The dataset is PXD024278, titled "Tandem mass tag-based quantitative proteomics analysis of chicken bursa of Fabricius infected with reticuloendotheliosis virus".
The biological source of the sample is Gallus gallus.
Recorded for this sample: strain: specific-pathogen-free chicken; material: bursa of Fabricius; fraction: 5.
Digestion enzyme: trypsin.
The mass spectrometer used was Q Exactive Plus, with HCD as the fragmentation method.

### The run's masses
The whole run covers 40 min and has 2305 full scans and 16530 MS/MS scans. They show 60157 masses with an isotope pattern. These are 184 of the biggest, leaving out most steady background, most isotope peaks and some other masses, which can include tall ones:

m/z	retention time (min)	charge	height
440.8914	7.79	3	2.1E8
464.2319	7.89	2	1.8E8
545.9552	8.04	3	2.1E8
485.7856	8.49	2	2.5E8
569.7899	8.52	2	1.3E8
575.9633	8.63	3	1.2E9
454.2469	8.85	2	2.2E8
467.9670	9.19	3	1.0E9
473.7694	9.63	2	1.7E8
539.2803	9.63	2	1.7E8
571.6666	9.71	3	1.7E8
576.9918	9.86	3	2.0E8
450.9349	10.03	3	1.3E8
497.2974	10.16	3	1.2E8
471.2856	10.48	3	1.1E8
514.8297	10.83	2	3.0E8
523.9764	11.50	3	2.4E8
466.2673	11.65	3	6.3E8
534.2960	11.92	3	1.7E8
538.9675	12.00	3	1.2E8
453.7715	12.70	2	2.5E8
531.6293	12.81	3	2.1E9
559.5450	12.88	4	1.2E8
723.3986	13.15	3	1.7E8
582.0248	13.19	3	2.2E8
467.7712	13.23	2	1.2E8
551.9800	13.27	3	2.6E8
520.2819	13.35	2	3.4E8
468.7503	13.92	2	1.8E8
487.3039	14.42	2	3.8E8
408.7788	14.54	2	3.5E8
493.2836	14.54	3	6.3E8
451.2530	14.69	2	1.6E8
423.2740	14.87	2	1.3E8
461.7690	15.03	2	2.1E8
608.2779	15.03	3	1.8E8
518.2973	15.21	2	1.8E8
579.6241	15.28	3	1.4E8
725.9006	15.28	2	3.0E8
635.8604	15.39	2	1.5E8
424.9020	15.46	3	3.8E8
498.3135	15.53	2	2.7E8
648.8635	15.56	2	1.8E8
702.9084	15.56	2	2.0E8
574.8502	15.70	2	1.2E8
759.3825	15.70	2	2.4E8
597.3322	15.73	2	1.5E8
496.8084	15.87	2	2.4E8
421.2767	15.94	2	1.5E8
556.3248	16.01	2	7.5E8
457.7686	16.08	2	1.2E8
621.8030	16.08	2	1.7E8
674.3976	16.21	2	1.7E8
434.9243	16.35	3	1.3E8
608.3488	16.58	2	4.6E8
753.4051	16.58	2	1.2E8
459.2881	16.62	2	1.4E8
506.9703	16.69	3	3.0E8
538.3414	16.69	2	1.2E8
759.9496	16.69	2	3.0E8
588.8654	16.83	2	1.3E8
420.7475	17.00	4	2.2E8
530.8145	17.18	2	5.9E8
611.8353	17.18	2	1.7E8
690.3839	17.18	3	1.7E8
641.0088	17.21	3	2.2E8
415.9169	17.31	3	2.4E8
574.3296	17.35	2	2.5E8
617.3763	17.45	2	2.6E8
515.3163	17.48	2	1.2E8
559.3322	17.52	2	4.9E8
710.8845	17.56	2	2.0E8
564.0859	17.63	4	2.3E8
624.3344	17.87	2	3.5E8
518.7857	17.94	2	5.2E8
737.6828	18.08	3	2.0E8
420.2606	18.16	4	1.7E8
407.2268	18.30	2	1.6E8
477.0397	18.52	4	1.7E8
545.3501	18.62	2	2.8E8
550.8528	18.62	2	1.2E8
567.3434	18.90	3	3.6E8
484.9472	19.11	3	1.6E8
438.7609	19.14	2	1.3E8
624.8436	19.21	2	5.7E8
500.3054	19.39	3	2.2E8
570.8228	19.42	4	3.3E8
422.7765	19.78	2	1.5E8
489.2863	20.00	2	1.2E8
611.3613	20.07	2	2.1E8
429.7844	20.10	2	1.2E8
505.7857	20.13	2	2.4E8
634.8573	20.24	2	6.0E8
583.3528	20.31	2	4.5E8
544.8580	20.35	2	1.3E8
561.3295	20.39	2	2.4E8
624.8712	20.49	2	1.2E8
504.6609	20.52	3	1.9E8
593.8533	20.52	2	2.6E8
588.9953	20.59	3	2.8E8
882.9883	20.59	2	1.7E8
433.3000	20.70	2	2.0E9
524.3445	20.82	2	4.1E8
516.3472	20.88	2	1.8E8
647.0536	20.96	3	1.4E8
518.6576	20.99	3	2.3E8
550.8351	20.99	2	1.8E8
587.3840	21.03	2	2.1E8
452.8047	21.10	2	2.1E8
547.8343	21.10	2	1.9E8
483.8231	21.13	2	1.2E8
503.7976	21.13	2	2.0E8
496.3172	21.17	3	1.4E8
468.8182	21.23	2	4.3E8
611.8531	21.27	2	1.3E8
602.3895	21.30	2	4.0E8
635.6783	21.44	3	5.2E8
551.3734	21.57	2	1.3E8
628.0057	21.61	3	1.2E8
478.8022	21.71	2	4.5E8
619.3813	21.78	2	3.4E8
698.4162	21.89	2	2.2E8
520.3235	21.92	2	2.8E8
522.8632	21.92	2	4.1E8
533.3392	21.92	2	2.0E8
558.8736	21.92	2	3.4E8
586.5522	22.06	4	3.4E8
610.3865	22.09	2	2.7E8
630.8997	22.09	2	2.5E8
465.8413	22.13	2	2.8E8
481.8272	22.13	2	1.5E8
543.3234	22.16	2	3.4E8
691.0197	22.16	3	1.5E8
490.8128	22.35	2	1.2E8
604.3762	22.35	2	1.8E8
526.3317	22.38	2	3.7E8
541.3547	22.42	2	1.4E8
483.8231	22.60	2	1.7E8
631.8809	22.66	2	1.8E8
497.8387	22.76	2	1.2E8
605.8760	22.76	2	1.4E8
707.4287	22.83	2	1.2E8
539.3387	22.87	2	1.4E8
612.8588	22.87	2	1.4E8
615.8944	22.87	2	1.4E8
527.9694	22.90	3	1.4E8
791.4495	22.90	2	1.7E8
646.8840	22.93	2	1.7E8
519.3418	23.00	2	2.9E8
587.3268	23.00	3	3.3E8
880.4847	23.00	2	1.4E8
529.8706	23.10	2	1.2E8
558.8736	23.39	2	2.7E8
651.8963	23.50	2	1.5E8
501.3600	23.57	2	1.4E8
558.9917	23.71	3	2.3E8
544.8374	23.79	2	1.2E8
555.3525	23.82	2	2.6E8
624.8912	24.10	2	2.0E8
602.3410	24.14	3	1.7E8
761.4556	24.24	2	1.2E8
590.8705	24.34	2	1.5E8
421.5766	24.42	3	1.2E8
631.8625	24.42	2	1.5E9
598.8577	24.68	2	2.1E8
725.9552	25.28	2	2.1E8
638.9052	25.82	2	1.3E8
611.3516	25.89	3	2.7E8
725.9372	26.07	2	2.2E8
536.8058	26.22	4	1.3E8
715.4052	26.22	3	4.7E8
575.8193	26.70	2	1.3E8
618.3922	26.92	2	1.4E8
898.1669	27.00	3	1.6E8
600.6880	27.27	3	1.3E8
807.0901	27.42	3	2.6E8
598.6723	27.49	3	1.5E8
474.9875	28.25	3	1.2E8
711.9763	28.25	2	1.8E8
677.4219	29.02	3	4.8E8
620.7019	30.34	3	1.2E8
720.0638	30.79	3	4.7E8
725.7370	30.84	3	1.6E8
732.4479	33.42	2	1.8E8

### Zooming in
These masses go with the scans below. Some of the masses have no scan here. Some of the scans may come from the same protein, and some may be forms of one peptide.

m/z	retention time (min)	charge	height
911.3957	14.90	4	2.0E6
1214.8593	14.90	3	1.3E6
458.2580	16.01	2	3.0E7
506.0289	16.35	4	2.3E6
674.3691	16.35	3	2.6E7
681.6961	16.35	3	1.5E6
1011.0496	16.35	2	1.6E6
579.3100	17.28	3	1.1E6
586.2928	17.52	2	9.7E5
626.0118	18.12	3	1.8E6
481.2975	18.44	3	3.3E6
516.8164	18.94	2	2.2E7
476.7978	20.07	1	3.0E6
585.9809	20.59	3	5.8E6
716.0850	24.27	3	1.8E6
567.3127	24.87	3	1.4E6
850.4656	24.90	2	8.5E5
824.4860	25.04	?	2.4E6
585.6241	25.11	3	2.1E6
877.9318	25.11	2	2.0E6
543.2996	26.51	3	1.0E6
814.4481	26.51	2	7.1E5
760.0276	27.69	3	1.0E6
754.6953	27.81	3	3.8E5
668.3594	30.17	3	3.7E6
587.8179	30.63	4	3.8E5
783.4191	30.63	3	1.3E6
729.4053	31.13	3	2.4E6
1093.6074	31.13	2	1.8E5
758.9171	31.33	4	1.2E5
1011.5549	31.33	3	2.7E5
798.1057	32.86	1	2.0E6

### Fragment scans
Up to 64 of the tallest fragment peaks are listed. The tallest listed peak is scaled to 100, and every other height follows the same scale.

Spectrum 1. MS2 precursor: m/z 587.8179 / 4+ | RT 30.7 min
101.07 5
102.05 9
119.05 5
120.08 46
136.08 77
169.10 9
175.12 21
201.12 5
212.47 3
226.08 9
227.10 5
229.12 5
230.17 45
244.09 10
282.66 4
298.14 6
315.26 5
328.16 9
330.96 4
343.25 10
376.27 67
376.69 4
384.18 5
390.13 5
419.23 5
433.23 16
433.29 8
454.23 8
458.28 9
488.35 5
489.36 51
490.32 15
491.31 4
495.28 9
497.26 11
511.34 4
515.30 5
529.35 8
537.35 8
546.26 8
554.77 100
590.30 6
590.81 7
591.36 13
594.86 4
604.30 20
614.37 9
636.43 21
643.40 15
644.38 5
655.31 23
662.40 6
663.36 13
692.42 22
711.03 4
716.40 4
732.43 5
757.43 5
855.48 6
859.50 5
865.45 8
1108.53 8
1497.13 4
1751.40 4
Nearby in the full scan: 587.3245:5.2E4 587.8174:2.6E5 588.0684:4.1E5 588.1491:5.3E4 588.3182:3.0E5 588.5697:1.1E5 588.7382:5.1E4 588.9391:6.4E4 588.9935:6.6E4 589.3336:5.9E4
Peak annotations: 376.27: y1+ +K[TMT6plex], 489.36: y2+ +L, 636.43: y3+ +F, 495.28: b2+ +[TMT6plex]-HQ, 655.31: b3+ +C[Carbamidomethyl], 328.16: b3++, 376.69: b4++ +P, 865.45: b5+ +L, 433.23: b5++, 497.26: b6++ +Q, 1108.53: b7+ +D, 554.77: b7++, 604.30: b8++ +V, 546.26: b7-NH3++, 201.12: VE-CO internal, 229.12: VE internal, 244.09: QD internal, 454.23: PLQD internal, 101.07: immonium Q, 102.05: immonium E, 120.08: immonium F, 136.08: immonium Y, 230.17: tag ion
Proposed peptides:
* [TMT6plex]-HQC[Carbamidomethyl]PLQDVVENYFLK[TMT6plex] - near certain, 99%
Source protein: Tripartite motif containing 28 (TRIM28, A0A8V0XCY7)

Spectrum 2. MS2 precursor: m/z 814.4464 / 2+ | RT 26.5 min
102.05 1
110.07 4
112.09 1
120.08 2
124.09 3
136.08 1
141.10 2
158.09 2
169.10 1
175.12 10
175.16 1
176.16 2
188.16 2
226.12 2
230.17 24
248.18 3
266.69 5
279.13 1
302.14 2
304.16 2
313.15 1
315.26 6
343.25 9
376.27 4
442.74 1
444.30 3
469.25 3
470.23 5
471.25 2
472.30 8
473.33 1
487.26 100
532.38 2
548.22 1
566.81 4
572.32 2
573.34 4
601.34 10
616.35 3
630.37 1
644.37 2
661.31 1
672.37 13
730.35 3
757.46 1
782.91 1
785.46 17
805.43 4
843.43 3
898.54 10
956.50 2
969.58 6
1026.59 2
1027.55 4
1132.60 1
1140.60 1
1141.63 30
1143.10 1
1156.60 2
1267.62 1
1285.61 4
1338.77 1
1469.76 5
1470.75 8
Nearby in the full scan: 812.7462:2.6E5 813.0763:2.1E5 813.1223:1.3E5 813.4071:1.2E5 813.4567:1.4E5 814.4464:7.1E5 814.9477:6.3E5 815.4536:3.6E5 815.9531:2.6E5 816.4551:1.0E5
Peak annotations: 175.12: y1+ +R, 487.26: y5+, 730.35: y8+ +AGD, 843.43: y9+ +L, 1027.55: y11+ +AL, 1156.60: y12+ +E, 343.25: b1+ +[TMT6plex]-L, 472.30: b2+ +E, 601.34: b3+ +E, 672.37: b4+ +A, 785.46: b5+ +L, 898.54: b6+ +L, 969.58: b7+ +A, 1026.59: b8+ +G, 1141.63: b9+ +D, 158.09: y1-NH3+, 302.14: y3-NH3+, 469.25: y5-H2O+, 470.23: y5-NH3+, 1267.62: y13-H2O+, 315.26: a1+, 444.30: a2+, 573.34: a3+, 757.46: a5+, 805.43: prec-H2O++, 141.10: PA-CO internal, 169.10: PA internal, 226.12: PAG internal, 313.15: PAGS internal, 102.05: immonium E, 112.09: immonium R-NH3, 230.17: tag ion
Proposed peptides:
* [TMT6plex]-LEEALLAGDPAGSR - near certain, 99%
Source protein: Methyl-CpG binding domain protein 2 (MBD2, A0A8V0YGD8)

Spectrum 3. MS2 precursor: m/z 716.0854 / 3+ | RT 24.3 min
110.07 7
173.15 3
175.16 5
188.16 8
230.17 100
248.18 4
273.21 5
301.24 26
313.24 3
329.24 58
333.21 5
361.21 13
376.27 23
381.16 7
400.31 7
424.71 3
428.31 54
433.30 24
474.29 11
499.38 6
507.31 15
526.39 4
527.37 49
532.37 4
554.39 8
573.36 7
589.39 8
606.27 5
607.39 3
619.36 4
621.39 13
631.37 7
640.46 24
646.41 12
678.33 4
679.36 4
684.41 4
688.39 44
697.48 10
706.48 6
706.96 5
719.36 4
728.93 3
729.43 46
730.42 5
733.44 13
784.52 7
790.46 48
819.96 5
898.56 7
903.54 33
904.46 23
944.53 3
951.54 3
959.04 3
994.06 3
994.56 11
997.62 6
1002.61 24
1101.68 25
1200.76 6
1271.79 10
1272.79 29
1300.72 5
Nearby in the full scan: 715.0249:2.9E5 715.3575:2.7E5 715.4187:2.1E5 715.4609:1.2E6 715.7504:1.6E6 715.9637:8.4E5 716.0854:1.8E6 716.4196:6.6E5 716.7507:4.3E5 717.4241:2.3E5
Peak annotations: 376.27: y1+ +K[TMT6plex], 507.31: y2+ +M, 679.36: y4+ +GD, 904.46: y6+ +PQ, 631.37: y7++ +K[TMT6plex], 729.43: y9++ +PV, 361.21: b1+ +[TMT6plex]-M, 474.29: b2+ +I, 573.36: b3+ +V, 688.39: b4+ +D, 621.39: b7++ +PVK[TMT6plex], 819.96: b11++, 333.21: a1+, 554.39: PVK[TMT6plex] internal, 230.17: tag ion
Proposed peptides:
* [TMT6plex]-MIVDPVK[TMT6plex]PQGDMK[TMT6plex] with an M+1 precursor - near certain, 99%
Source protein: Tripartite motif containing 28 (TRIM28, A0A8V0XCY7)

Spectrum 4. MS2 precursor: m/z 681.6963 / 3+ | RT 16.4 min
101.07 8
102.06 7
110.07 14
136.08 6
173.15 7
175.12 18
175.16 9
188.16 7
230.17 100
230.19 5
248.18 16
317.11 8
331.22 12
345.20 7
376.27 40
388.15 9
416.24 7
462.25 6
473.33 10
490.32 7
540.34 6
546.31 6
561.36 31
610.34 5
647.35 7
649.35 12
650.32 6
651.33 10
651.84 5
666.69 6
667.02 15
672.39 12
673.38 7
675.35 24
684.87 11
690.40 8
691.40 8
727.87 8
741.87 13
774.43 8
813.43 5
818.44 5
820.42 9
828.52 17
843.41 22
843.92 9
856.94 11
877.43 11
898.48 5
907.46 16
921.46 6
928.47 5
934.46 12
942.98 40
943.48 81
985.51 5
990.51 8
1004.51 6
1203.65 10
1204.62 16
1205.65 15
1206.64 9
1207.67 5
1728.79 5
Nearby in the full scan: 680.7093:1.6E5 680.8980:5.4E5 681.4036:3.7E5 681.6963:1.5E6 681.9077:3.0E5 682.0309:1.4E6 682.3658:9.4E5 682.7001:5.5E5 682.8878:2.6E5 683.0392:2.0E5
Peak annotations: 376.27: y1+ +K[TMT6plex], 561.36: y3+ +GQ, 684.87: y10++, 813.43: y12++ +QE, 856.94: y13++ +S, 331.22: b1+ +[TMT6plex]-T, 546.31: b3+ +SQ, 675.35: b4+ +E, 774.43: b5+ +V, 1203.65: b9+, 985.51: b7-H2O+, 647.35: a4+, 101.07: immonium Q, 102.06: immonium E, 230.17: tag ion
Proposed peptides:
* [TMT6plex]-TSQEVTQLSQEGQK[TMT6plex] with a sodium ion in place of a proton (+21.982 Da); the site is not settled - very likely, 90%
Source protein: Trifunctional enzyme subunit alpha, mitochondrial (HADHA, A0A8V0YB61)

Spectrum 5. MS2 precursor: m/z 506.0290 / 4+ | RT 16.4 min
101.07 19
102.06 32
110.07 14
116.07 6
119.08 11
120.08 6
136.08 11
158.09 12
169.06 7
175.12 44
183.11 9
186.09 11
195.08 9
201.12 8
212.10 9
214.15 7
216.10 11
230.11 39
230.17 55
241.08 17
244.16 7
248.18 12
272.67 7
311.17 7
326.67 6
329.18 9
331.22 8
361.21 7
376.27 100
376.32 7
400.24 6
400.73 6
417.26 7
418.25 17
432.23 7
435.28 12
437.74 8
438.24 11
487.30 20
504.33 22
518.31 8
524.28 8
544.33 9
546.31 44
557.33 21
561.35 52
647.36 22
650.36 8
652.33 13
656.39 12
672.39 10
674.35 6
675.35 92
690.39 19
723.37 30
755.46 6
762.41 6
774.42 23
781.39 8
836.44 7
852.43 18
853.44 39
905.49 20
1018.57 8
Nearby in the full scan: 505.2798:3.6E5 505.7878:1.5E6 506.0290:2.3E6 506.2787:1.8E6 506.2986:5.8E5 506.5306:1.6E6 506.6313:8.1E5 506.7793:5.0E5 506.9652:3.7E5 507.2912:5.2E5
Compared with scan 4, this peptide measures about 21.98 Da lighter. Recurring here: scan 4's b1+, b3+, b4+, b5+, y1+ and y3+.
Peak annotations: 376.27: y1+ +K[TMT6plex], 504.33: y2+ +Q, 561.35: y3+ +G, 690.39: y4+ +E, 905.49: y6+ +SQ, 1018.57: y7+ +L, 331.22: b1+ +[TMT6plex]-T, 418.25: b2+ +S, 546.31: b3+ +Q, 675.35: b4+ +E, 774.42: b5+ +V, 487.30: y2-NH3+, 244.16: y2-NH3++, 544.33: y3-NH3+, 272.67: y3-NH3++, 672.39: y4-H2O+, 400.24: b2-H2O+, 518.31: a3+, 647.36: a4+, 158.09: GQ-CO internal, 183.11: VT-H2O internal, 186.09: GQ internal, 201.12: VT internal, 212.10: TQ-H2O internal, 216.10: SQ internal, 230.11: TQ internal, 311.17: VTQ-H2O internal, 329.18: VTQ internal, 101.07: immonium Q, 102.06: immonium E, 230.17: tag ion
Proposed peptides:
* [TMT6plex]-TSQEVTQLSQEGQK[TMT6plex] - near certain, 99%
Source protein: Trifunctional enzyme subunit alpha, mitochondrial (HADHA, A0A8V0YB61)

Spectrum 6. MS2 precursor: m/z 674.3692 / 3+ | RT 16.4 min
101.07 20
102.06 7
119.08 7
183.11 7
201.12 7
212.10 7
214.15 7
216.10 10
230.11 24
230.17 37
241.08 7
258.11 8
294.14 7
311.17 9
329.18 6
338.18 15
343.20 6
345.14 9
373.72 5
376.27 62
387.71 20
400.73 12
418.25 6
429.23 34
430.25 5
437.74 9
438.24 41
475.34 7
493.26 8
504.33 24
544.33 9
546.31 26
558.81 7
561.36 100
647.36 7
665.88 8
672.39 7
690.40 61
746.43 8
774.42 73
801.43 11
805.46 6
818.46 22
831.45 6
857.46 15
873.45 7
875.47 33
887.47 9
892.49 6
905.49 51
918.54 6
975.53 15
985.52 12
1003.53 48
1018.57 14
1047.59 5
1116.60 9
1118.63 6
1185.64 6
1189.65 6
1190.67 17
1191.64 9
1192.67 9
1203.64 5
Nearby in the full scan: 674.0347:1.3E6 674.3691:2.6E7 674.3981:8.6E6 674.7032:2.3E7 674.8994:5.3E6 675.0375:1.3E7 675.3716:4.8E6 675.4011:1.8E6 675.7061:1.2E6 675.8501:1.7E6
Same neutral mass as scan 5, at another charge and at about the same time. Shared peaks include that scan's b3+, b5+, y1+, y2+, y3+, y4+, y6+ and y7+.
Peak annotations: 376.27: y1+ +K[TMT6plex], 504.33: y2+ +Q, 561.36: y3+ +G, 690.40: y4+ +E, 818.46: y5+ +Q, 905.49: y6+ +S, 1018.57: y7+ +L, 418.25: b2+ +[TMT6plex]-TS, 546.31: b3+ +Q, 774.42: b5+ +EV, 875.47: b6+ +T, 1003.53: b7+ +Q, 1203.64: b9+ +LS, 544.33: y3-NH3+, 672.39: y4-H2O+, 801.43: y5-NH3+, 400.73: y5-H2O++, 887.47: y6-H2O+, 857.46: b6-H2O+, 985.52: b7-H2O+, 1185.64: b9-H2O+, 746.43: a5+, 975.53: a7+, 183.11: VT-H2O internal, 201.12: VT internal, 212.10: TQ-H2O internal, 216.10: SQ internal, 230.11: TQ internal, 258.11: QE internal, 311.17: VTQ-H2O internal, 329.18: VTQ internal, 343.20: TQL internal, 345.14: SQE internal, 101.07: immonium Q, 102.06: immonium E, 230.17: tag ion
Proposed peptides:
* [TMT6plex]-TSQEVTQLSQEGQK[TMT6plex] - near certain, 99%
Source protein: Trifunctional enzyme subunit alpha, mitochondrial (HADHA, A0A8V0YB61)

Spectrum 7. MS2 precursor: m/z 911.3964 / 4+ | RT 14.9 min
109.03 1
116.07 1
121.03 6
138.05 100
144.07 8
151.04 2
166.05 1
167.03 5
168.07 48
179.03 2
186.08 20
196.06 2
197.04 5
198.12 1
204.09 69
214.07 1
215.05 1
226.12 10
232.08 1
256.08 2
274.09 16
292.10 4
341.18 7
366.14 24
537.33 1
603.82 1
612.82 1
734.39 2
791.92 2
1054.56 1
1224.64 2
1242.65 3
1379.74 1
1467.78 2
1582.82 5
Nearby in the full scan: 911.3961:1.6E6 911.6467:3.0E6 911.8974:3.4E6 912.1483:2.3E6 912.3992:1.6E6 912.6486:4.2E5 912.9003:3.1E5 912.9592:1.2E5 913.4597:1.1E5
Peak annotations: 116.07: y1+ +P, 341.18: y3+ +PQ, 537.33: b3+ +[TMT6plex]-GHL, 226.12: y2-H2O+, 138.05: HexNAc fragment, 144.07: HexNAc fragment, 168.07: HexNAc-2H2O, 186.08: HexNAc-H2O, 204.09: HexNAc, 274.09: NeuAc-H2O, 292.10: NeuAc, 366.14: HexHexNAc, 791.92: Y1++, 1379.74: Y0+, 1582.82: Y1+
Proposed peptides:
* [TMT6plex]-GHLNVTSTPQP with an N-glycan of about 2263 Da, composition not settled - very likely, 90%
Source protein: Cathelicidin-B1 (CATHB1, Q5F378)

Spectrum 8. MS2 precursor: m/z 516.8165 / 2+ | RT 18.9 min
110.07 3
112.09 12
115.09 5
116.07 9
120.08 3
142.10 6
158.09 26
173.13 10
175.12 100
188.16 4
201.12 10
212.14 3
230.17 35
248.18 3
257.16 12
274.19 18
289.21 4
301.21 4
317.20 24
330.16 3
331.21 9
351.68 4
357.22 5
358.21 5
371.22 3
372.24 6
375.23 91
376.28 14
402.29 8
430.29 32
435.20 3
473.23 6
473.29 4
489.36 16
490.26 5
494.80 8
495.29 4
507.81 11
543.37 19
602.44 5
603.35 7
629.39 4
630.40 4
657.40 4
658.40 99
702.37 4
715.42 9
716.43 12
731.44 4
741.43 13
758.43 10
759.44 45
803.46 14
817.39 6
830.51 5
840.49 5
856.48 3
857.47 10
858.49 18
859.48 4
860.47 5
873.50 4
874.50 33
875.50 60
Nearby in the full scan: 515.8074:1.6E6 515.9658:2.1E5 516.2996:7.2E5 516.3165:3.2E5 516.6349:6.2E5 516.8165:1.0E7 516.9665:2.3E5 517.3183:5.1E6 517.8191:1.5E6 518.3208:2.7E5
Peak annotations: 175.12: y1+ +R, 274.19: y2+ +V, 375.23: y3+ +T, 490.26: y4+ +D, 603.35: y5+ +I, 716.43: y6+ +L, 317.20: b1+ +[TMT6plex]-S, 430.29: b2+ +L, 543.37: b3+ +I, 658.40: b4+ +D, 759.44: b5+ +T, 158.09: y1-NH3+, 257.16: y2-NH3+, 357.22: y3-H2O+, 358.21: y3-NH3+, 473.23: y4-NH3+, 741.43: b5-H2O+, 289.21: a1+, 402.29: a2+, 507.81: prec-H2O++, 173.13: TV-CO internal, 201.12: TV internal, 330.16: IDT internal, 112.09: immonium R-NH3, 230.17: tag ion
Proposed peptides:
* [TMT6plex]-SLIDTVR - near certain, 99%
Source protein: Caspase 1 (CASP1, A0A8V1AL60)

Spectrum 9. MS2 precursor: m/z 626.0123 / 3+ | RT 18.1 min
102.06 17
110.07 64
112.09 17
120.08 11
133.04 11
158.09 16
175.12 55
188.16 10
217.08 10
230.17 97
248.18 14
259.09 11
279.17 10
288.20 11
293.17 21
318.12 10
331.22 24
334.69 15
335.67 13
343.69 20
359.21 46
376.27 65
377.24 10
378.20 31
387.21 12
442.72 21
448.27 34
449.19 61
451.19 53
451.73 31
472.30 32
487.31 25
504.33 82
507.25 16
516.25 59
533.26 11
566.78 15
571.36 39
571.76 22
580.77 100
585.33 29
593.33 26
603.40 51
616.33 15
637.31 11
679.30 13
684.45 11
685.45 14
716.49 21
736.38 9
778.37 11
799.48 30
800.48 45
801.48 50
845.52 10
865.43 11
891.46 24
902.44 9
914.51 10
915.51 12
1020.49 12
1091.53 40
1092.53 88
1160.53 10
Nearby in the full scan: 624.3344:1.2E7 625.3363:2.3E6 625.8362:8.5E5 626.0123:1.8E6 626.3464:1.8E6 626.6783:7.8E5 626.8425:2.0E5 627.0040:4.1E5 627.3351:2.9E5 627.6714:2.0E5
Peak annotations: none made
Proposed peptides: none found

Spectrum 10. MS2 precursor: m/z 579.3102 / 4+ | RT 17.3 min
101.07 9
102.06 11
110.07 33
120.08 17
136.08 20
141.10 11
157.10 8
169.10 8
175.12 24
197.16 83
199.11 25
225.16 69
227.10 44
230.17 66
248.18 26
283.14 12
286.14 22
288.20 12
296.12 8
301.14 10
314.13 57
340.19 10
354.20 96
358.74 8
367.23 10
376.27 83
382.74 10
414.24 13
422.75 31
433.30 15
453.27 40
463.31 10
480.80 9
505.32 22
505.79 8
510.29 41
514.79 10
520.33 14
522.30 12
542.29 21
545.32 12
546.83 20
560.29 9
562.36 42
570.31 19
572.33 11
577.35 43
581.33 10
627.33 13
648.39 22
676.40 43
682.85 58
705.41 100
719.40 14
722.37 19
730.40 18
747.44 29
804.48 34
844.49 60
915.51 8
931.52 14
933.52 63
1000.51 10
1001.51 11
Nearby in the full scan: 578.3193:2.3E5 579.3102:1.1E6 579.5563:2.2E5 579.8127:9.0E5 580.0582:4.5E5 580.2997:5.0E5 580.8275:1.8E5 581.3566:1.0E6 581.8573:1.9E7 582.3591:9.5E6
Peak annotations: none made
Proposed peptides: no reliable match

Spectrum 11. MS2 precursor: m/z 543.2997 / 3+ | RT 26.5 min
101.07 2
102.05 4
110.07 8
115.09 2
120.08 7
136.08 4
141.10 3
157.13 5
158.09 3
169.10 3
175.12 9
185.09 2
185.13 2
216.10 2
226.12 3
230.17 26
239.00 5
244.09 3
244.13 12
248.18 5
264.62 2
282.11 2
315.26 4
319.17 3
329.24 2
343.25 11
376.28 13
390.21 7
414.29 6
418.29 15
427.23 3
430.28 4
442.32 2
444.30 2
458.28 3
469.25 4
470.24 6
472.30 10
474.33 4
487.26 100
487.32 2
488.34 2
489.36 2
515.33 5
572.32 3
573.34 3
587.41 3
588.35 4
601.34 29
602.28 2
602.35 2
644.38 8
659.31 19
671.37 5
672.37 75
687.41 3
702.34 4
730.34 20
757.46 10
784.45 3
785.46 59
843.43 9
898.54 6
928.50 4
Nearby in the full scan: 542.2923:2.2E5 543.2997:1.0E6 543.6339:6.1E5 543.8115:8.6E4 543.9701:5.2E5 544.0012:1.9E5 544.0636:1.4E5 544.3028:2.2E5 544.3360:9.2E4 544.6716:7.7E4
The same neutral mass as scan 2, in a different charge state and at about the same time. Recurring here: scan 2's b3+, b4+, b5+, b6+, y1+, y5+, y8+ and y9+.
Peak annotations: 175.12: y1+ +R, 319.17: y3+ +GS, 390.21: y4+ +A, 487.26: y5+ +P, 244.13: y5++, 659.31: y7+ +GD, 730.34: y8+ +A, 843.43: y9+ +L, 343.25: b1+ +[TMT6plex]-L, 472.30: b2+ +E, 601.34: b3+ +E, 672.37: b4+ +A, 785.46: b5+ +L, 898.54: b6+ +L, 158.09: y1-NH3+, 469.25: y5-H2O+, 470.24: y5-NH3+, 315.26: a1+, 444.30: a2+, 573.34: a3+, 644.38: a4+, 757.46: a5+, 141.10: PA-CO internal, 157.13: AL-CO internal, 169.10: PA internal, 185.13: AL internal, 216.10: AGS internal, 226.12: PAG internal, 244.09: AGD internal, 102.05: immonium E, 230.17: tag ion
Proposed peptides:
* [TMT6plex]-LEEALLAGDPAGSR - near certain, 99%
Source protein: Methyl-CpG binding domain protein 2 (MBD2, A0A8V0YGD8)

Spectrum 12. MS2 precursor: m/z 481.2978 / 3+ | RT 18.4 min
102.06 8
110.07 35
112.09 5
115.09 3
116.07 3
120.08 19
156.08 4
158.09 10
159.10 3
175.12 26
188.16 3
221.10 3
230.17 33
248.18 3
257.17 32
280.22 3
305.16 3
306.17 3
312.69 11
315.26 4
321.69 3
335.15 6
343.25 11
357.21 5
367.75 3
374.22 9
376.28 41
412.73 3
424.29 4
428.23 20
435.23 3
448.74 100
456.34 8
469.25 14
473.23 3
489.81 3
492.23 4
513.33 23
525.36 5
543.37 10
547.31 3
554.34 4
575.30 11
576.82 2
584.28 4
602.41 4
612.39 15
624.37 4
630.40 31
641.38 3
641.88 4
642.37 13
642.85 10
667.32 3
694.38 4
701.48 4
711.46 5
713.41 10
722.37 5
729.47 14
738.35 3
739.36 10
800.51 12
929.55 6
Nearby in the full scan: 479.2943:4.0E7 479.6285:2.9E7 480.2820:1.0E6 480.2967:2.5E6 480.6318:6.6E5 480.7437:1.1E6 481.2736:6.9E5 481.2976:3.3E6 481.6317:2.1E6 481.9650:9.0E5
Peak annotations: 376.28: y1+ +K[TMT6plex], 513.33: y2+ +H, 257.17: y2++, 642.37: y3+ +E, 321.69: y3++, 713.41: y4+ +A, 357.21: y4++, 343.25: b1+ +[TMT6plex]-L, 456.34: b2+ +I, 543.37: b3+ +S, 630.40: b4+ +S, 729.47: b5+ +V, 800.51: b6+ +A, 929.55: b7+ +E, 624.37: y3-H2O+, 312.69: y3-H2O++, 525.36: b3-H2O+, 612.39: b4-H2O+, 711.46: b5-H2O+, 315.26: a1+, 602.41: a4+, 701.48: a5+, 102.06: immonium E, 110.07: immonium H, 230.17: tag ion
Proposed peptides:
* [TMT6plex]-LISSVAEHK[TMT6plex] - near certain, 99%
Source protein: Supervillin (SVIL, A0A8V0XIG3)

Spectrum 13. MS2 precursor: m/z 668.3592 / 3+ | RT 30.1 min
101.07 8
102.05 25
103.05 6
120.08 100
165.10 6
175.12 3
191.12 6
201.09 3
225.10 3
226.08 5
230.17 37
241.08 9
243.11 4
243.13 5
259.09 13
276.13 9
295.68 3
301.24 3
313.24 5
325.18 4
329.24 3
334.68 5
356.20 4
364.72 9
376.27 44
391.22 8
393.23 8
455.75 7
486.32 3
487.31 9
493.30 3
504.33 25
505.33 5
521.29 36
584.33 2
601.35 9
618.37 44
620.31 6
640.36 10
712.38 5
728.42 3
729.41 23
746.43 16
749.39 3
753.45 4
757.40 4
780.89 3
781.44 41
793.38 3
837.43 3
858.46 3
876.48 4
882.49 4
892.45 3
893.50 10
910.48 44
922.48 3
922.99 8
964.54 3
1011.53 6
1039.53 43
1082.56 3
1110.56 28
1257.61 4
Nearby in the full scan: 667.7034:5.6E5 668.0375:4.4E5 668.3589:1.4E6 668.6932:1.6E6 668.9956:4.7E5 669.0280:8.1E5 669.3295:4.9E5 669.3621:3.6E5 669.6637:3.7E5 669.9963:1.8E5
Peak annotations: 376.27: y1+ +K[TMT6plex], 504.33: y2+ +Q, 618.37: y3+ +N, 746.43: y4+ +Q, 893.50: y5+ +F, 964.54: y6+ +A, 393.23: b1+ +[TMT6plex]-Y, 521.29: b2+ +Q, 781.44: b4+ +FL, 910.48: b5+ +E, 1039.53: b6+ +E, 1110.56: b7+ +A, 486.32: y2-H2O+, 487.31: y2-NH3+, 601.35: y3-NH3+, 728.42: y4-H2O+, 729.41: y4-NH3+, 876.48: y5-NH3+, 493.30: a2+, 640.36: a3+, 753.45: a4+, 882.49: a5+, 1011.53: a6+, 201.09: EA internal, 241.08: EE-H2O internal, 243.11: QN internal, 243.13: LE internal, 259.09: EE internal, 276.13: QF internal, 101.07: immonium Q, 102.05: immonium E, 120.08: immonium F, 230.17: tag ion
Proposed peptides:
* [TMT6plex]-YQFLEEAFQNQK[TMT6plex] - toss-up, 60%
* [TMT6plex]-YQFIEEAFQNQK[TMT6plex] - toss-up, 40%
Source protein: E3 ubiquitin-protein ligase TRIM33 (TRIM33, F1P5H8)

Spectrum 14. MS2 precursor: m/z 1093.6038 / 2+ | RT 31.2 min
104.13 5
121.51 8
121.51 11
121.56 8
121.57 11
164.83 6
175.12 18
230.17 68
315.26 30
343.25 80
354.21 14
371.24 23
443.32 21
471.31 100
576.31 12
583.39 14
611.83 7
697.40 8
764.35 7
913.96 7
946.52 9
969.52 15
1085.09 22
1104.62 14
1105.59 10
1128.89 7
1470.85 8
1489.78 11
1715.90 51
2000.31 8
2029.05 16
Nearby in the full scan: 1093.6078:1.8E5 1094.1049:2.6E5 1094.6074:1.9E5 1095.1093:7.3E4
Peak annotations: 175.12: y1+ +R, 371.24: y3+ +PV, 583.39: y5+ +VL, 946.52: y8+ +FSE, 1104.62: y10+ +SA, 1489.78: y14+, 1715.90: y16+ +PE, 343.25: b1+ +[TMT6plex]-L, 471.31: b2+ +Q, 697.40: b4+ +PE, 969.52: b7+ +SGQ, 354.21: y3-NH3+, 913.96: y17-NH3++, 315.26: a1+, 443.32: a2+, 1085.09: prec-NH3++, 230.17: tag ion
Proposed peptides:
* [TMT6plex]-LQPESGQISAFSEVLPVR - near certain, 99%
Source protein: Protein AAR2 homolog (RCJMB04_21n23, Q5ZJ10)

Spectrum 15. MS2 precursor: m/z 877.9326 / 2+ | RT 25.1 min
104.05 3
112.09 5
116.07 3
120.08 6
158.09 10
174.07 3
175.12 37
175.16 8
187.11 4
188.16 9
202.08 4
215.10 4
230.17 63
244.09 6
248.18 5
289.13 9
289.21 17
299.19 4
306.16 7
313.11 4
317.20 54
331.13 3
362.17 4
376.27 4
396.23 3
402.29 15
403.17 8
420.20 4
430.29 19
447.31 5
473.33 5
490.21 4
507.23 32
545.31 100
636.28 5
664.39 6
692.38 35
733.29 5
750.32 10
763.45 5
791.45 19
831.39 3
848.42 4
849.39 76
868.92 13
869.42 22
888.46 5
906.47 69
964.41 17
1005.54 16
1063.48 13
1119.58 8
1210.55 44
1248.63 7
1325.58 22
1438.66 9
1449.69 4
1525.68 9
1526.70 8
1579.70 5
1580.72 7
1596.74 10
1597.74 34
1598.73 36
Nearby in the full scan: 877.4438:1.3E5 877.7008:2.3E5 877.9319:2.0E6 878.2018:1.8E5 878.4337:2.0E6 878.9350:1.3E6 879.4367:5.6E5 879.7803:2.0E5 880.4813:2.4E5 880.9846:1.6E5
Peak annotations: 175.12: y1+ +R, 306.16: y2+ +M, 420.20: y3+ +N, 507.23: y4+ +S, 636.28: y5+ +E, 750.32: y6+ +N, 849.39: y7+ +V, 964.41: y8+ +D, 1063.48: y9+ +V, 1210.55: y10+ +F, 1325.58: y11+ +D, 1438.66: y12+ +I, 317.20: b1+ +[TMT6plex]-S, 430.29: b2+ +I, 545.31: b3+ +D, 692.38: b4+ +F, 791.45: b5+ +V, 906.47: b6+ +D, 1005.54: b7+ +V, 1119.58: b8+ +N, 1248.63: b9+ +E, 158.09: y1-NH3+, 289.13: y2-NH3+, 403.17: y3-NH3+, 490.21: y4-NH3+, 733.29: y6-NH3+, 888.46: b6-H2O+, 289.21: a1+, 402.29: a2+, 664.39: a4+, 763.45: a5+, 868.92: prec-H2O++, 869.42: prec-NH3++, 187.11: VD-CO internal, 202.08: SN internal, 215.10: VD internal, 244.09: NE internal, 313.11: NES-H2O internal, 331.13: NES internal, 362.17: DFV internal, 104.05: immonium M, 112.09: immonium R-NH3, 120.08: immonium F, 230.17: tag ion
Proposed peptides:
* [TMT6plex]-SIDFVDVNESNMR - near certain, 99%
Source protein: Glutamine amidotransferase-like class 1 domain-containing protein 1 (PDDC1, A0A8V0ZLV0)

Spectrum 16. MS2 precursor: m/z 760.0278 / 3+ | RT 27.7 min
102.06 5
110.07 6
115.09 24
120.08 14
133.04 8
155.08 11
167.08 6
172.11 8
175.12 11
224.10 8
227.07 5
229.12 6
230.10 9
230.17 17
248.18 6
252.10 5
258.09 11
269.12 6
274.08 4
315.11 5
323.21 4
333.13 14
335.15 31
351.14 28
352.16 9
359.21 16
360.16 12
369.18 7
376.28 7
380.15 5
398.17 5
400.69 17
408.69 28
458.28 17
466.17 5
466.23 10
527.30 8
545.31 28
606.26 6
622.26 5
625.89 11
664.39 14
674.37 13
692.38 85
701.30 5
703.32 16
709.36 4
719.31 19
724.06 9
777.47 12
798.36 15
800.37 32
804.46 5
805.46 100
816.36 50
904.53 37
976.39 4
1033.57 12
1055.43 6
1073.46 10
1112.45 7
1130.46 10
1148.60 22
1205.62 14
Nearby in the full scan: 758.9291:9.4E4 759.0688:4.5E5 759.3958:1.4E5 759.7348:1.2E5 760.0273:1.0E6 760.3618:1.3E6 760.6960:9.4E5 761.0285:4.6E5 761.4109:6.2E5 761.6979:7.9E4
Peak annotations: 175.12: y1+ +R, 335.15: y2+ +C[Carbamidomethyl], 606.26: y5+ +GVD, 719.31: y6+ +P[Oxidation], 360.16: y6++, 816.36: y7+ +P, 408.69: y7++, 976.39: y8+ +C[Carbamidomethyl], 1073.46: y9+ +P, 359.21: b1+ +[TMT6plex]-E, 458.28: b2+ +V, 545.31: b3+ +S, 692.38: b4+ +F, 805.46: b5+ +L, 904.53: b6+ +V, 1033.57: b7+ +E, 1148.60: b8+ +D, 1205.62: b9+ +G, 701.30: y6-H2O+, 798.36: y7-H2O+, 1055.43: y9-H2O+, 1112.45: y10-H2O+, 527.30: b3-H2O+, 674.37: b4-H2O+, 664.39: a4+, 777.47: a5+, 155.08: GP internal, 229.12: VE internal, 230.10: PC[Carbamidomethyl]-CO internal, 258.09: PC[Carbamidomethyl] internal, 315.11: GPC[Carbamidomethyl] internal, 102.06: immonium E, 120.08: immonium F, 133.04: immonium C(cam), 230.17: tag ion
Proposed peptides:
* [TMT6plex]-EVSFLVEDGPC[Carbamidomethyl]PP[Oxidation]GVDC[Carbamidomethyl]R - toss-up, 55%
Source protein: Cathelicidin-B1 (CATHB1, Q5F378), if the peptide is right

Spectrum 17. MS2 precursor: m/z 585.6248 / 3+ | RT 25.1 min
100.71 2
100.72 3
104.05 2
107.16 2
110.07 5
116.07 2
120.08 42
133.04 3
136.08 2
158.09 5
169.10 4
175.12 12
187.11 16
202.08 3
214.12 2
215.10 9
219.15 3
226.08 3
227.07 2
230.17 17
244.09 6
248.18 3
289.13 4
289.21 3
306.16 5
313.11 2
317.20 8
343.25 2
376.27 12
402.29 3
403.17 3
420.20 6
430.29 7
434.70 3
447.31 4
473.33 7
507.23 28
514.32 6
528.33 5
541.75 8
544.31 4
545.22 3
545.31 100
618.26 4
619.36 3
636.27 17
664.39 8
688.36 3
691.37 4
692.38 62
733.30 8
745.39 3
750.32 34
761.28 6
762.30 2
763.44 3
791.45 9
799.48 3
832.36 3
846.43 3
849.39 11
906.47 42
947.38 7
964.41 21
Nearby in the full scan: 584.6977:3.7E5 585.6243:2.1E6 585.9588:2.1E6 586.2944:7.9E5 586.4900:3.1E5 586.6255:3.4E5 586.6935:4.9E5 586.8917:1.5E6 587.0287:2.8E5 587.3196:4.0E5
The same neutral mass as scan 15, at another charge and at about the same time. Shared peaks include scan 15's y1+, y2+, y3+, y4+, y5+, y6+, y7+ and y8+.
Peak annotations: 175.12: y1+ +R, 306.16: y2+ +M, 420.20: y3+ +N, 507.23: y4+ +S, 636.27: y5+ +E, 750.32: y6+ +N, 849.39: y7+ +V, 964.41: y8+ +D, 317.20: b1+ +[TMT6plex]-S, 430.29: b2+ +I, 545.31: b3+ +D, 692.38: b4+ +F, 791.45: b5+ +V, 906.47: b6+ +D, 158.09: y1-NH3+, 289.13: y2-NH3+, 403.17: y3-NH3+, 618.26: y5-H2O+, 733.30: y6-NH3+, 832.36: y7-NH3+, 947.38: y8-NH3+, 289.21: a1+, 402.29: a2+, 664.39: a4+, 187.11: VD-CO internal, 202.08: SN internal, 214.12: VN internal, 215.10: VD internal, 226.08: NE-H2O internal, 244.09: NE internal, 104.05: immonium M, 120.08: immonium F, 230.17: tag ion
Proposed peptides:
* [TMT6plex]-SIDFVDVNESNMR - near certain, 99%
Source protein: Glutamine amidotransferase-like class 1 domain-containing protein 1 (PDDC1, A0A8V0ZLV0)

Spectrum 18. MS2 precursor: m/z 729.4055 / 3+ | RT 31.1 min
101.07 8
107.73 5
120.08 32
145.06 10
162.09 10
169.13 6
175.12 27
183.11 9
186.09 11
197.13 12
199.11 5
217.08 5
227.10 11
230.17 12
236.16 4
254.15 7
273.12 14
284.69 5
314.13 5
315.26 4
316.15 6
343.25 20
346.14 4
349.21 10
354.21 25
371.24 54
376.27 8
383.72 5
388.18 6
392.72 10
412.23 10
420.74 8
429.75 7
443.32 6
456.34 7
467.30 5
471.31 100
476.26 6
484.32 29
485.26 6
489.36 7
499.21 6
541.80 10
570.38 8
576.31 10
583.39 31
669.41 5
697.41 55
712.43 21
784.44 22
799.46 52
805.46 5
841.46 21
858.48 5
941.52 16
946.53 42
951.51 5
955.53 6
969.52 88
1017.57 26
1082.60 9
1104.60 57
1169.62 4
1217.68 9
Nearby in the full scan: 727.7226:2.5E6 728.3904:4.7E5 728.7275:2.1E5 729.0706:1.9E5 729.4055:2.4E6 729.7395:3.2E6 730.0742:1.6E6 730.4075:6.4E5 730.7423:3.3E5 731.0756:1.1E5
The same neutral mass as scan 14, in a different charge state and at about the same time. The peaks in common include that scan's b2+, b4+, b7+, y1+, y3+, y5+, y8+ and y10+.
Peak annotations: 175.12: y1+ +R, 371.24: y3+ +PV, 484.32: y4+ +L, 583.39: y5+ +V, 712.43: y6+ +E, 799.46: y7+ +S, 946.53: y8+ +F, 1017.57: y9+ +A, 1104.60: y10+ +S, 1217.68: y11+ +I, 343.25: b1+ +[TMT6plex]-L, 471.31: b2+ +Q, 697.41: b4+ +PE, 784.44: b5+ +S, 841.46: b6+ +G, 969.52: b7+ +Q, 1082.60: b8+ +I, 1169.62: b9+ +S, 354.21: y3-NH3+, 467.30: y4-NH3+, 951.51: b7-H2O+, 315.26: a1+, 443.32: a2+, 669.41: a4+, 941.52: a7+, 145.06: SG internal, 169.13: PV-CO internal, 186.09: GQ internal, 197.13: PV internal, 199.11: PE-CO internal, 217.08: ES internal, 227.10: PE internal, 273.12: SGQ internal, 314.13: PES internal, 316.15: SEV internal, 499.21: PESGQ internal, 101.07: immonium Q, 120.08: immonium F, 230.17: tag ion
Proposed peptides:
* [TMT6plex]-LQPESGQISAFSEVLPVR - near certain, 99%
Source protein: Protein AAR2 homolog (RCJMB04_21n23, Q5ZJ10)

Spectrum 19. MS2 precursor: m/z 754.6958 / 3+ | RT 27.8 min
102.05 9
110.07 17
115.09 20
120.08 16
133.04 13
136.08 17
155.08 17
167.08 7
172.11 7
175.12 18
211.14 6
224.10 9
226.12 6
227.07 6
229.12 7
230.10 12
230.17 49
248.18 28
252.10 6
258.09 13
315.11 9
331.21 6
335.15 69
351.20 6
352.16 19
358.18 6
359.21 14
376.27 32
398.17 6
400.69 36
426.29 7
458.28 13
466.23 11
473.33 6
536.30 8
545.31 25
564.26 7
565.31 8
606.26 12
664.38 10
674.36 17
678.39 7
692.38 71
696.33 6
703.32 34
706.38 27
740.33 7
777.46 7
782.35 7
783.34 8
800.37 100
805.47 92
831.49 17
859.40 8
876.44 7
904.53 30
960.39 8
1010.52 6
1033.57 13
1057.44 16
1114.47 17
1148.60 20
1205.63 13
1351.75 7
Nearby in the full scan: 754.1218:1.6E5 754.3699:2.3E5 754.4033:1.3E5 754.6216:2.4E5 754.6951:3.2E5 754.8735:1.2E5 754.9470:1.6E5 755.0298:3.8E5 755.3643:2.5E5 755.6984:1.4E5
Peak annotations: 175.12: y1+ +R, 335.15: y2+ +C[Carbamidomethyl], 606.26: y5+ +GVD, 703.32: y6+ +P, 352.16: y6++, 800.37: y7+ +P, 400.69: y7++, 1057.44: y9+ +PC[Carbamidomethyl], 1114.47: y10+ +G, 359.21: b1+ +[TMT6plex]-E, 458.28: b2+ +V, 545.31: b3+ +S, 692.38: b4+ +F, 805.47: b5+ +L, 904.53: b6+ +V, 1033.57: b7+ +E, 1148.60: b8+ +D, 1205.63: b9+ +G, 783.34: y7-NH3+, 674.36: b4-H2O+, 331.21: a1+, 664.38: a4+, 155.08: GP internal, 229.12: VE internal, 230.10: PC[Carbamidomethyl]-CO internal, 258.09: PC[Carbamidomethyl] internal, 315.11: GPC[Carbamidomethyl] internal, 351.20: PPGV internal, 466.23: PPGVD internal, 102.05: immonium E, 120.08: immonium F, 133.04: immonium C(cam), 230.17: tag ion
Proposed peptides:
* [TMT6plex]-EVSFLVEDGPC[Carbamidomethyl]PPGVDC[Carbamidomethyl]R - near certain, 99%
Source protein: Cathelicidin-B1 (CATHB1, Q5F378)

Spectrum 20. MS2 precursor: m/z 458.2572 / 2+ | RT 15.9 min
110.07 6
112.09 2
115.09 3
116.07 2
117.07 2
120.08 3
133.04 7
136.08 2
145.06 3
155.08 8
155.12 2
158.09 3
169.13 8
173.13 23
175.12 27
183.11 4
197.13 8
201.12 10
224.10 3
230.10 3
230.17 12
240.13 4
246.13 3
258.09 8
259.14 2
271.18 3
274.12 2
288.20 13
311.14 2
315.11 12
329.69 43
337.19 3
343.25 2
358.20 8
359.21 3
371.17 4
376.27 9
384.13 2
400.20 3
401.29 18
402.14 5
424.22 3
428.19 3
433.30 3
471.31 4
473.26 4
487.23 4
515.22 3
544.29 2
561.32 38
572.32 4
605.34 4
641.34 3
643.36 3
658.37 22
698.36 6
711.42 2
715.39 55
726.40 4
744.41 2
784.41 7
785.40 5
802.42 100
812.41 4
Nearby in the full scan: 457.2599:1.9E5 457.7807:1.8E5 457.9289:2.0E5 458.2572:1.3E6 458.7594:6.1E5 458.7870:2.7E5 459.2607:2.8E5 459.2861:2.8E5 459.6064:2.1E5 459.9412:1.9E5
Peak annotations: 175.12: y1+ +R, 288.20: y2+ +L, 401.29: y3+ +I, 561.32: y4+ +C[Carbamidomethyl], 658.37: y5+ +P, 329.69: y5++, 715.39: y6+ +G, 358.20: y6++, 802.42: y7+ +S, 201.12: b2+ +IS, 158.09: y1-NH3+, 271.18: y2-NH3+, 544.29: y4-NH3+, 641.34: y5-NH3+, 698.36: y6-NH3+, 784.41: y7-H2O+, 785.40: y7-NH3+, 183.11: b2-H2O+, 240.13: b3-H2O+, 337.19: b4-H2O+, 173.13: a2+, 117.07: SG-CO internal, 145.06: SG internal, 155.08: GP internal, 230.10: PC[Carbamidomethyl]-CO internal, 246.13: C[Carbamidomethyl]I-CO internal, 258.09: PC[Carbamidomethyl] internal, 274.12: C[Carbamidomethyl]I internal, 315.11: GPC[Carbamidomethyl] internal, 371.17: PC[Carbamidomethyl]I internal, 402.14: SGPC[Carbamidomethyl] internal, 428.19: GPC[Carbamidomethyl]I internal, 112.09: immonium R-NH3, 133.04: immonium C(cam)
Proposed peptides:
* ISGPC[Carbamidomethyl]ILR - near certain, 99%
Source protein: Cathelicidin-B1 (CATHB1, Q5F378)

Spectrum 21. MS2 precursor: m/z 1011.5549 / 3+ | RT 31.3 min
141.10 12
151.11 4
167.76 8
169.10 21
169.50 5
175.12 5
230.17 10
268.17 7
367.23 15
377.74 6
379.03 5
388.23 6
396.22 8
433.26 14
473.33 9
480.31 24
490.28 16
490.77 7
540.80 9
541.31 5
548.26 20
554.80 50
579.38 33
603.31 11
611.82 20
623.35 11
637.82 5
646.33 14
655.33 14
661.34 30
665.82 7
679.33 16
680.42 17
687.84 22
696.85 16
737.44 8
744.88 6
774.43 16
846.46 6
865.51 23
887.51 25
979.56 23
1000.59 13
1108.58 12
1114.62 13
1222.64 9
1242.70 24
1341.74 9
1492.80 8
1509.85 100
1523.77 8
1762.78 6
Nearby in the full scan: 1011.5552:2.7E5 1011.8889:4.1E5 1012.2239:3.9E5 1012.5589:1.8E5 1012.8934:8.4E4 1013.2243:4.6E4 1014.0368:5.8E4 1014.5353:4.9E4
Peak annotations: 175.12: y1+ +R, 388.23: y3+ +NV, 548.26: y4+ +C[Carbamidomethyl], 661.34: y5+ +L, 774.43: y6+ +I, 887.51: y7+ +L, 1000.59: y8+ +L, 1114.62: y9+ +N, 1242.70: y10+ +Q, 1341.74: y11+ +V, 1509.85: y13+ +PA, 367.23: b1+ +[TMT6plex]-H, 480.31: b2+ +L, 579.38: b3+ +V, 680.42: b4+ +T, 737.44: b5+ +G, 865.51: b6+ +Q, 433.26: b6++, 979.56: b7+ +N, 490.28: b7++, 1108.58: b8+ +E, 554.80: b8++, 1222.64: b9+ +N, 611.82: b9++, 655.33: b10++ +S, 1523.77: b12+ +TL, 846.46: b14++ +PA, 1492.80: y13-NH3+, 603.31: b9-NH3++, 646.33: b10-H2O++, 696.85: b11-H2O++, 141.10: PA-CO internal, 169.10: PA internal, 268.17: PAV internal, 396.22: PAVQ internal, 623.35: PAVQNL internal, 230.17: tag ion
Proposed peptides:
* [TMT6plex]-HLVTGQNENSTLPAVQNLLILC[Carbamidomethyl]NVR - near certain, 99%
Source protein: Glutamine amidotransferase-like class 1 domain-containing protein 1 (PDDC1, A0A8V0ZLV0)

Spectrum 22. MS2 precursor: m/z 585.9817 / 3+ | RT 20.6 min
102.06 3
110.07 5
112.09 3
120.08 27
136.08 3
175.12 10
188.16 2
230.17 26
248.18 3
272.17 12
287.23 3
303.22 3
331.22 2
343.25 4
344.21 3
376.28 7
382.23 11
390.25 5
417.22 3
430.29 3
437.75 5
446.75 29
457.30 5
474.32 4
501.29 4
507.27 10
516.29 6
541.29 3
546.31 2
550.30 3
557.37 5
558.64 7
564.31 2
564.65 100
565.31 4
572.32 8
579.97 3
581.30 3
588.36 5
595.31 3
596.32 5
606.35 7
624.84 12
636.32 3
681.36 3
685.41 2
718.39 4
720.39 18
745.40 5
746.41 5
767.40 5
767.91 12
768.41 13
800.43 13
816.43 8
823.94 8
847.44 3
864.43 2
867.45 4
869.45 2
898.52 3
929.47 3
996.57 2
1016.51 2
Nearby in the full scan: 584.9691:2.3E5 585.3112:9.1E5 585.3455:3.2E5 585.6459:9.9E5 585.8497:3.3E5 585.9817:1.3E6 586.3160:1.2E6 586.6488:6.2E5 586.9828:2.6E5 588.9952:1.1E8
Peak annotations: 175.12: y1+ +R, 417.22: y3+ +QN, 516.29: y4+ +V, 745.40: y6+ +TQ, 816.43: y7+ +A, 344.21: b1+ +[TMT6plex]-N, 507.27: b2+ +Y, 606.35: b3+ +V, 720.39: b4+ +N, 867.45: b5+ +F, 869.45: y8-H2O+, 1016.51: y9-H2O+, 112.09: immonium R-NH3, 120.08: immonium F, 136.08: immonium Y, 230.17: tag ion
Proposed peptides:
* [TMT6plex]-NYVNFAATQVQNR with an M+2 precursor - near certain, 99%
Source protein: E3 ubiquitin-protein ligase TRIM33 (TRIM33, F1P5H8)

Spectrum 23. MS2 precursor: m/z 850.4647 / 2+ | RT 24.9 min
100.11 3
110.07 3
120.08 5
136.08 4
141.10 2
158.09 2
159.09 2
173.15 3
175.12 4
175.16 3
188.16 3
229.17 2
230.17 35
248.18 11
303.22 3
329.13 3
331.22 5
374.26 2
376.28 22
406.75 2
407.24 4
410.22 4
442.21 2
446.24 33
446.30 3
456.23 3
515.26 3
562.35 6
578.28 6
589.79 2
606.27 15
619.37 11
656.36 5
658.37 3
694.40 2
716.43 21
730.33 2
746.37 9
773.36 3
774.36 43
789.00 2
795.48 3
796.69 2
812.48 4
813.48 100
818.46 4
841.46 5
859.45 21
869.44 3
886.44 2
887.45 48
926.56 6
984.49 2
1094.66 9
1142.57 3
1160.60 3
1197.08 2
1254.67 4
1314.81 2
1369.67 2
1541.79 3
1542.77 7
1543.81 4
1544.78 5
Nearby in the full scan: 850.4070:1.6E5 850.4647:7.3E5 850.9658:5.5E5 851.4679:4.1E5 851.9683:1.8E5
Peak annotations: 376.28: y1+ +K[TMT6plex], 562.35: y2+ +W, 619.37: y3+ +G, 716.43: y4+ +P, 813.48: y5+ +P, 407.24: y5++, 926.56: y6+ +L, 331.22: b1+ +[TMT6plex]-T, 446.24: b2+ +D, 606.27: b3+ +C[Carbamidomethyl], 774.36: b5+ +PA, 887.45: b6+ +L, 984.49: b7+ +P, 869.44: b6-H2O+, 303.22: a1+, 578.28: a3+, 746.37: a5+, 859.45: a6+, 841.46: prec-H2O++, 442.21: C[Carbamidomethyl]PAL internal, 159.09: immonium W, 230.17: tag ion
Proposed peptides:
* [TMT6plex]-TDC[Carbamidomethyl]PALPPGWK[TMT6plex] - near certain, 99%
Source protein: Methyl-CpG binding domain protein 2 (MBD2, A0A8V0YGD8)

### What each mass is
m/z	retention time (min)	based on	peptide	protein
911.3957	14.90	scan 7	[TMT6plex]-GHLNVTSTPQP with an N-glycan of about 2263 Da, composition not settled	CATHB1
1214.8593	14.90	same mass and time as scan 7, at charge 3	[TMT6plex]-GHLNVTSTPQP plus an N-glycan near 2263 Da; its composition is open	CATHB1
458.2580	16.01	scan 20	ISGPC[Carbamidomethyl]ILR	CATHB1
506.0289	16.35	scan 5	[TMT6plex]-TSQEVTQLSQEGQK[TMT6plex]	HADHA
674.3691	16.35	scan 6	[TMT6plex]-TSQEVTQLSQEGQK[TMT6plex]	HADHA
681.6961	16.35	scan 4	[TMT6plex]-TSQEVTQLSQEGQK[TMT6plex] plus a sodium ion in place of a proton (+21.982 Da), site not determined	HADHA
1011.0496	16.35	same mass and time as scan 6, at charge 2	[TMT6plex]-TSQEVTQLSQEGQK[TMT6plex]	HADHA
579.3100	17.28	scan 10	unknown	-
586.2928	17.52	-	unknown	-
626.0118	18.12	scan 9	unknown	-
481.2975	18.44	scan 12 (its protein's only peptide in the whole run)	[TMT6plex]-LISSVAEHK[TMT6plex]	SVIL (rests on one peptide)
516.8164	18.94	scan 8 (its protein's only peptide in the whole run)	[TMT6plex]-SLIDTVR	CASP1 (rests on one peptide)
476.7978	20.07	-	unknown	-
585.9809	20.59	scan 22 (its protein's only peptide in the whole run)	[TMT6plex]-NYVNFAATQVQNR with an M+2 precursor	TRIM33 (rests on one peptide)
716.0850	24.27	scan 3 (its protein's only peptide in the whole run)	[TMT6plex]-MIVDPVK[TMT6plex]PQGDMK[TMT6plex] with an M+1 precursor	TRIM28 (rests on one peptide)
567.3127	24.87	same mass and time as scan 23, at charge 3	[TMT6plex]-TDC[Carbamidomethyl]PALPPGWK[TMT6plex]	MBD2
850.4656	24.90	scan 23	[TMT6plex]-TDC[Carbamidomethyl]PALPPGWK[TMT6plex]	MBD2
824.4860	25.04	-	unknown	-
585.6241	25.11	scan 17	[TMT6plex]-SIDFVDVNESNMR	PDDC1
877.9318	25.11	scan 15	[TMT6plex]-SIDFVDVNESNMR	PDDC1
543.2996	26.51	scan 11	[TMT6plex]-LEEALLAGDPAGSR	MBD2
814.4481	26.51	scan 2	[TMT6plex]-LEEALLAGDPAGSR	MBD2
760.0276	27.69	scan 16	[TMT6plex]-EVSFLVEDGPC[Carbamidomethyl]PP[Oxidation]GVDC[Carbamidomethyl]R (uncertain)	CATHB1, if the peptide is right
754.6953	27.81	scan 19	[TMT6plex]-EVSFLVEDGPC[Carbamidomethyl]PPGVDC[Carbamidomethyl]R	CATHB1
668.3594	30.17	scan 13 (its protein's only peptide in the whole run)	[TMT6plex]-YQFLEEAFQNQK[TMT6plex] (I or L uncertain)	TRIM33 (rests on one peptide)
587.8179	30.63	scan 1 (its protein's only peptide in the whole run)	[TMT6plex]-HQC[Carbamidomethyl]PLQDVVENYFLK[TMT6plex]	TRIM28 (rests on one peptide)
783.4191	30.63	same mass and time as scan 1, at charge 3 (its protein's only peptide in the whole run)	[TMT6plex]-HQC[Carbamidomethyl]PLQDVVENYFLK[TMT6plex]	TRIM28 (rests on one peptide)
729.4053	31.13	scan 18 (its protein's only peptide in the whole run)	[TMT6plex]-LQPESGQISAFSEVLPVR	Protein AAR2 homolog (Q5ZJ10) (rests on one peptide)
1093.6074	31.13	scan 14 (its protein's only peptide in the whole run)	[TMT6plex]-LQPESGQISAFSEVLPVR	Protein AAR2 homolog (Q5ZJ10) (rests on one peptide)
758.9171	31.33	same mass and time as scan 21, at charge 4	[TMT6plex]-HLVTGQNENSTLPAVQNLLILC[Carbamidomethyl]NVR	PDDC1
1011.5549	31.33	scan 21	[TMT6plex]-HLVTGQNENSTLPAVQNLLILC[Carbamidomethyl]NVR	PDDC1
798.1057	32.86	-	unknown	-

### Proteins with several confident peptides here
- Scans 1 and 3: 2 peptides of Tripartite motif containing 28 (TRIM28, A0A8V0XCY7). These scans cover residues 79-93 and 335-347 of its 828 residues.
- Scans 2, 11 and 23: 2 peptides of Methyl-CpG binding domain protein 2 (MBD2, A0A8V0YGD8). These scans cover residues 7-17 and 240-253 of its 281 residues.
- Scans 7, 19 and 20: 3 peptides of Cathelicidin-B1 (CATHB1, Q5F378). These scans cover residues 136-143, 162-179 and 241-251 of its 251 residues. Scan 16 may belong here too.
- Scans 13 and 22: 2 peptides of E3 ubiquitin-protein ligase TRIM33 (TRIM33, F1P5H8). These scans cover residues 285-296 and 311-323 of its 1092 residues.
- Scans 15, 17 and 21: 2 peptides of Glutamine amidotransferase-like class 1 domain-containing protein 1 (PDDC1, A0A8V0ZLV0). These scans cover residues 65-77 and 210-234 of its 234 residues.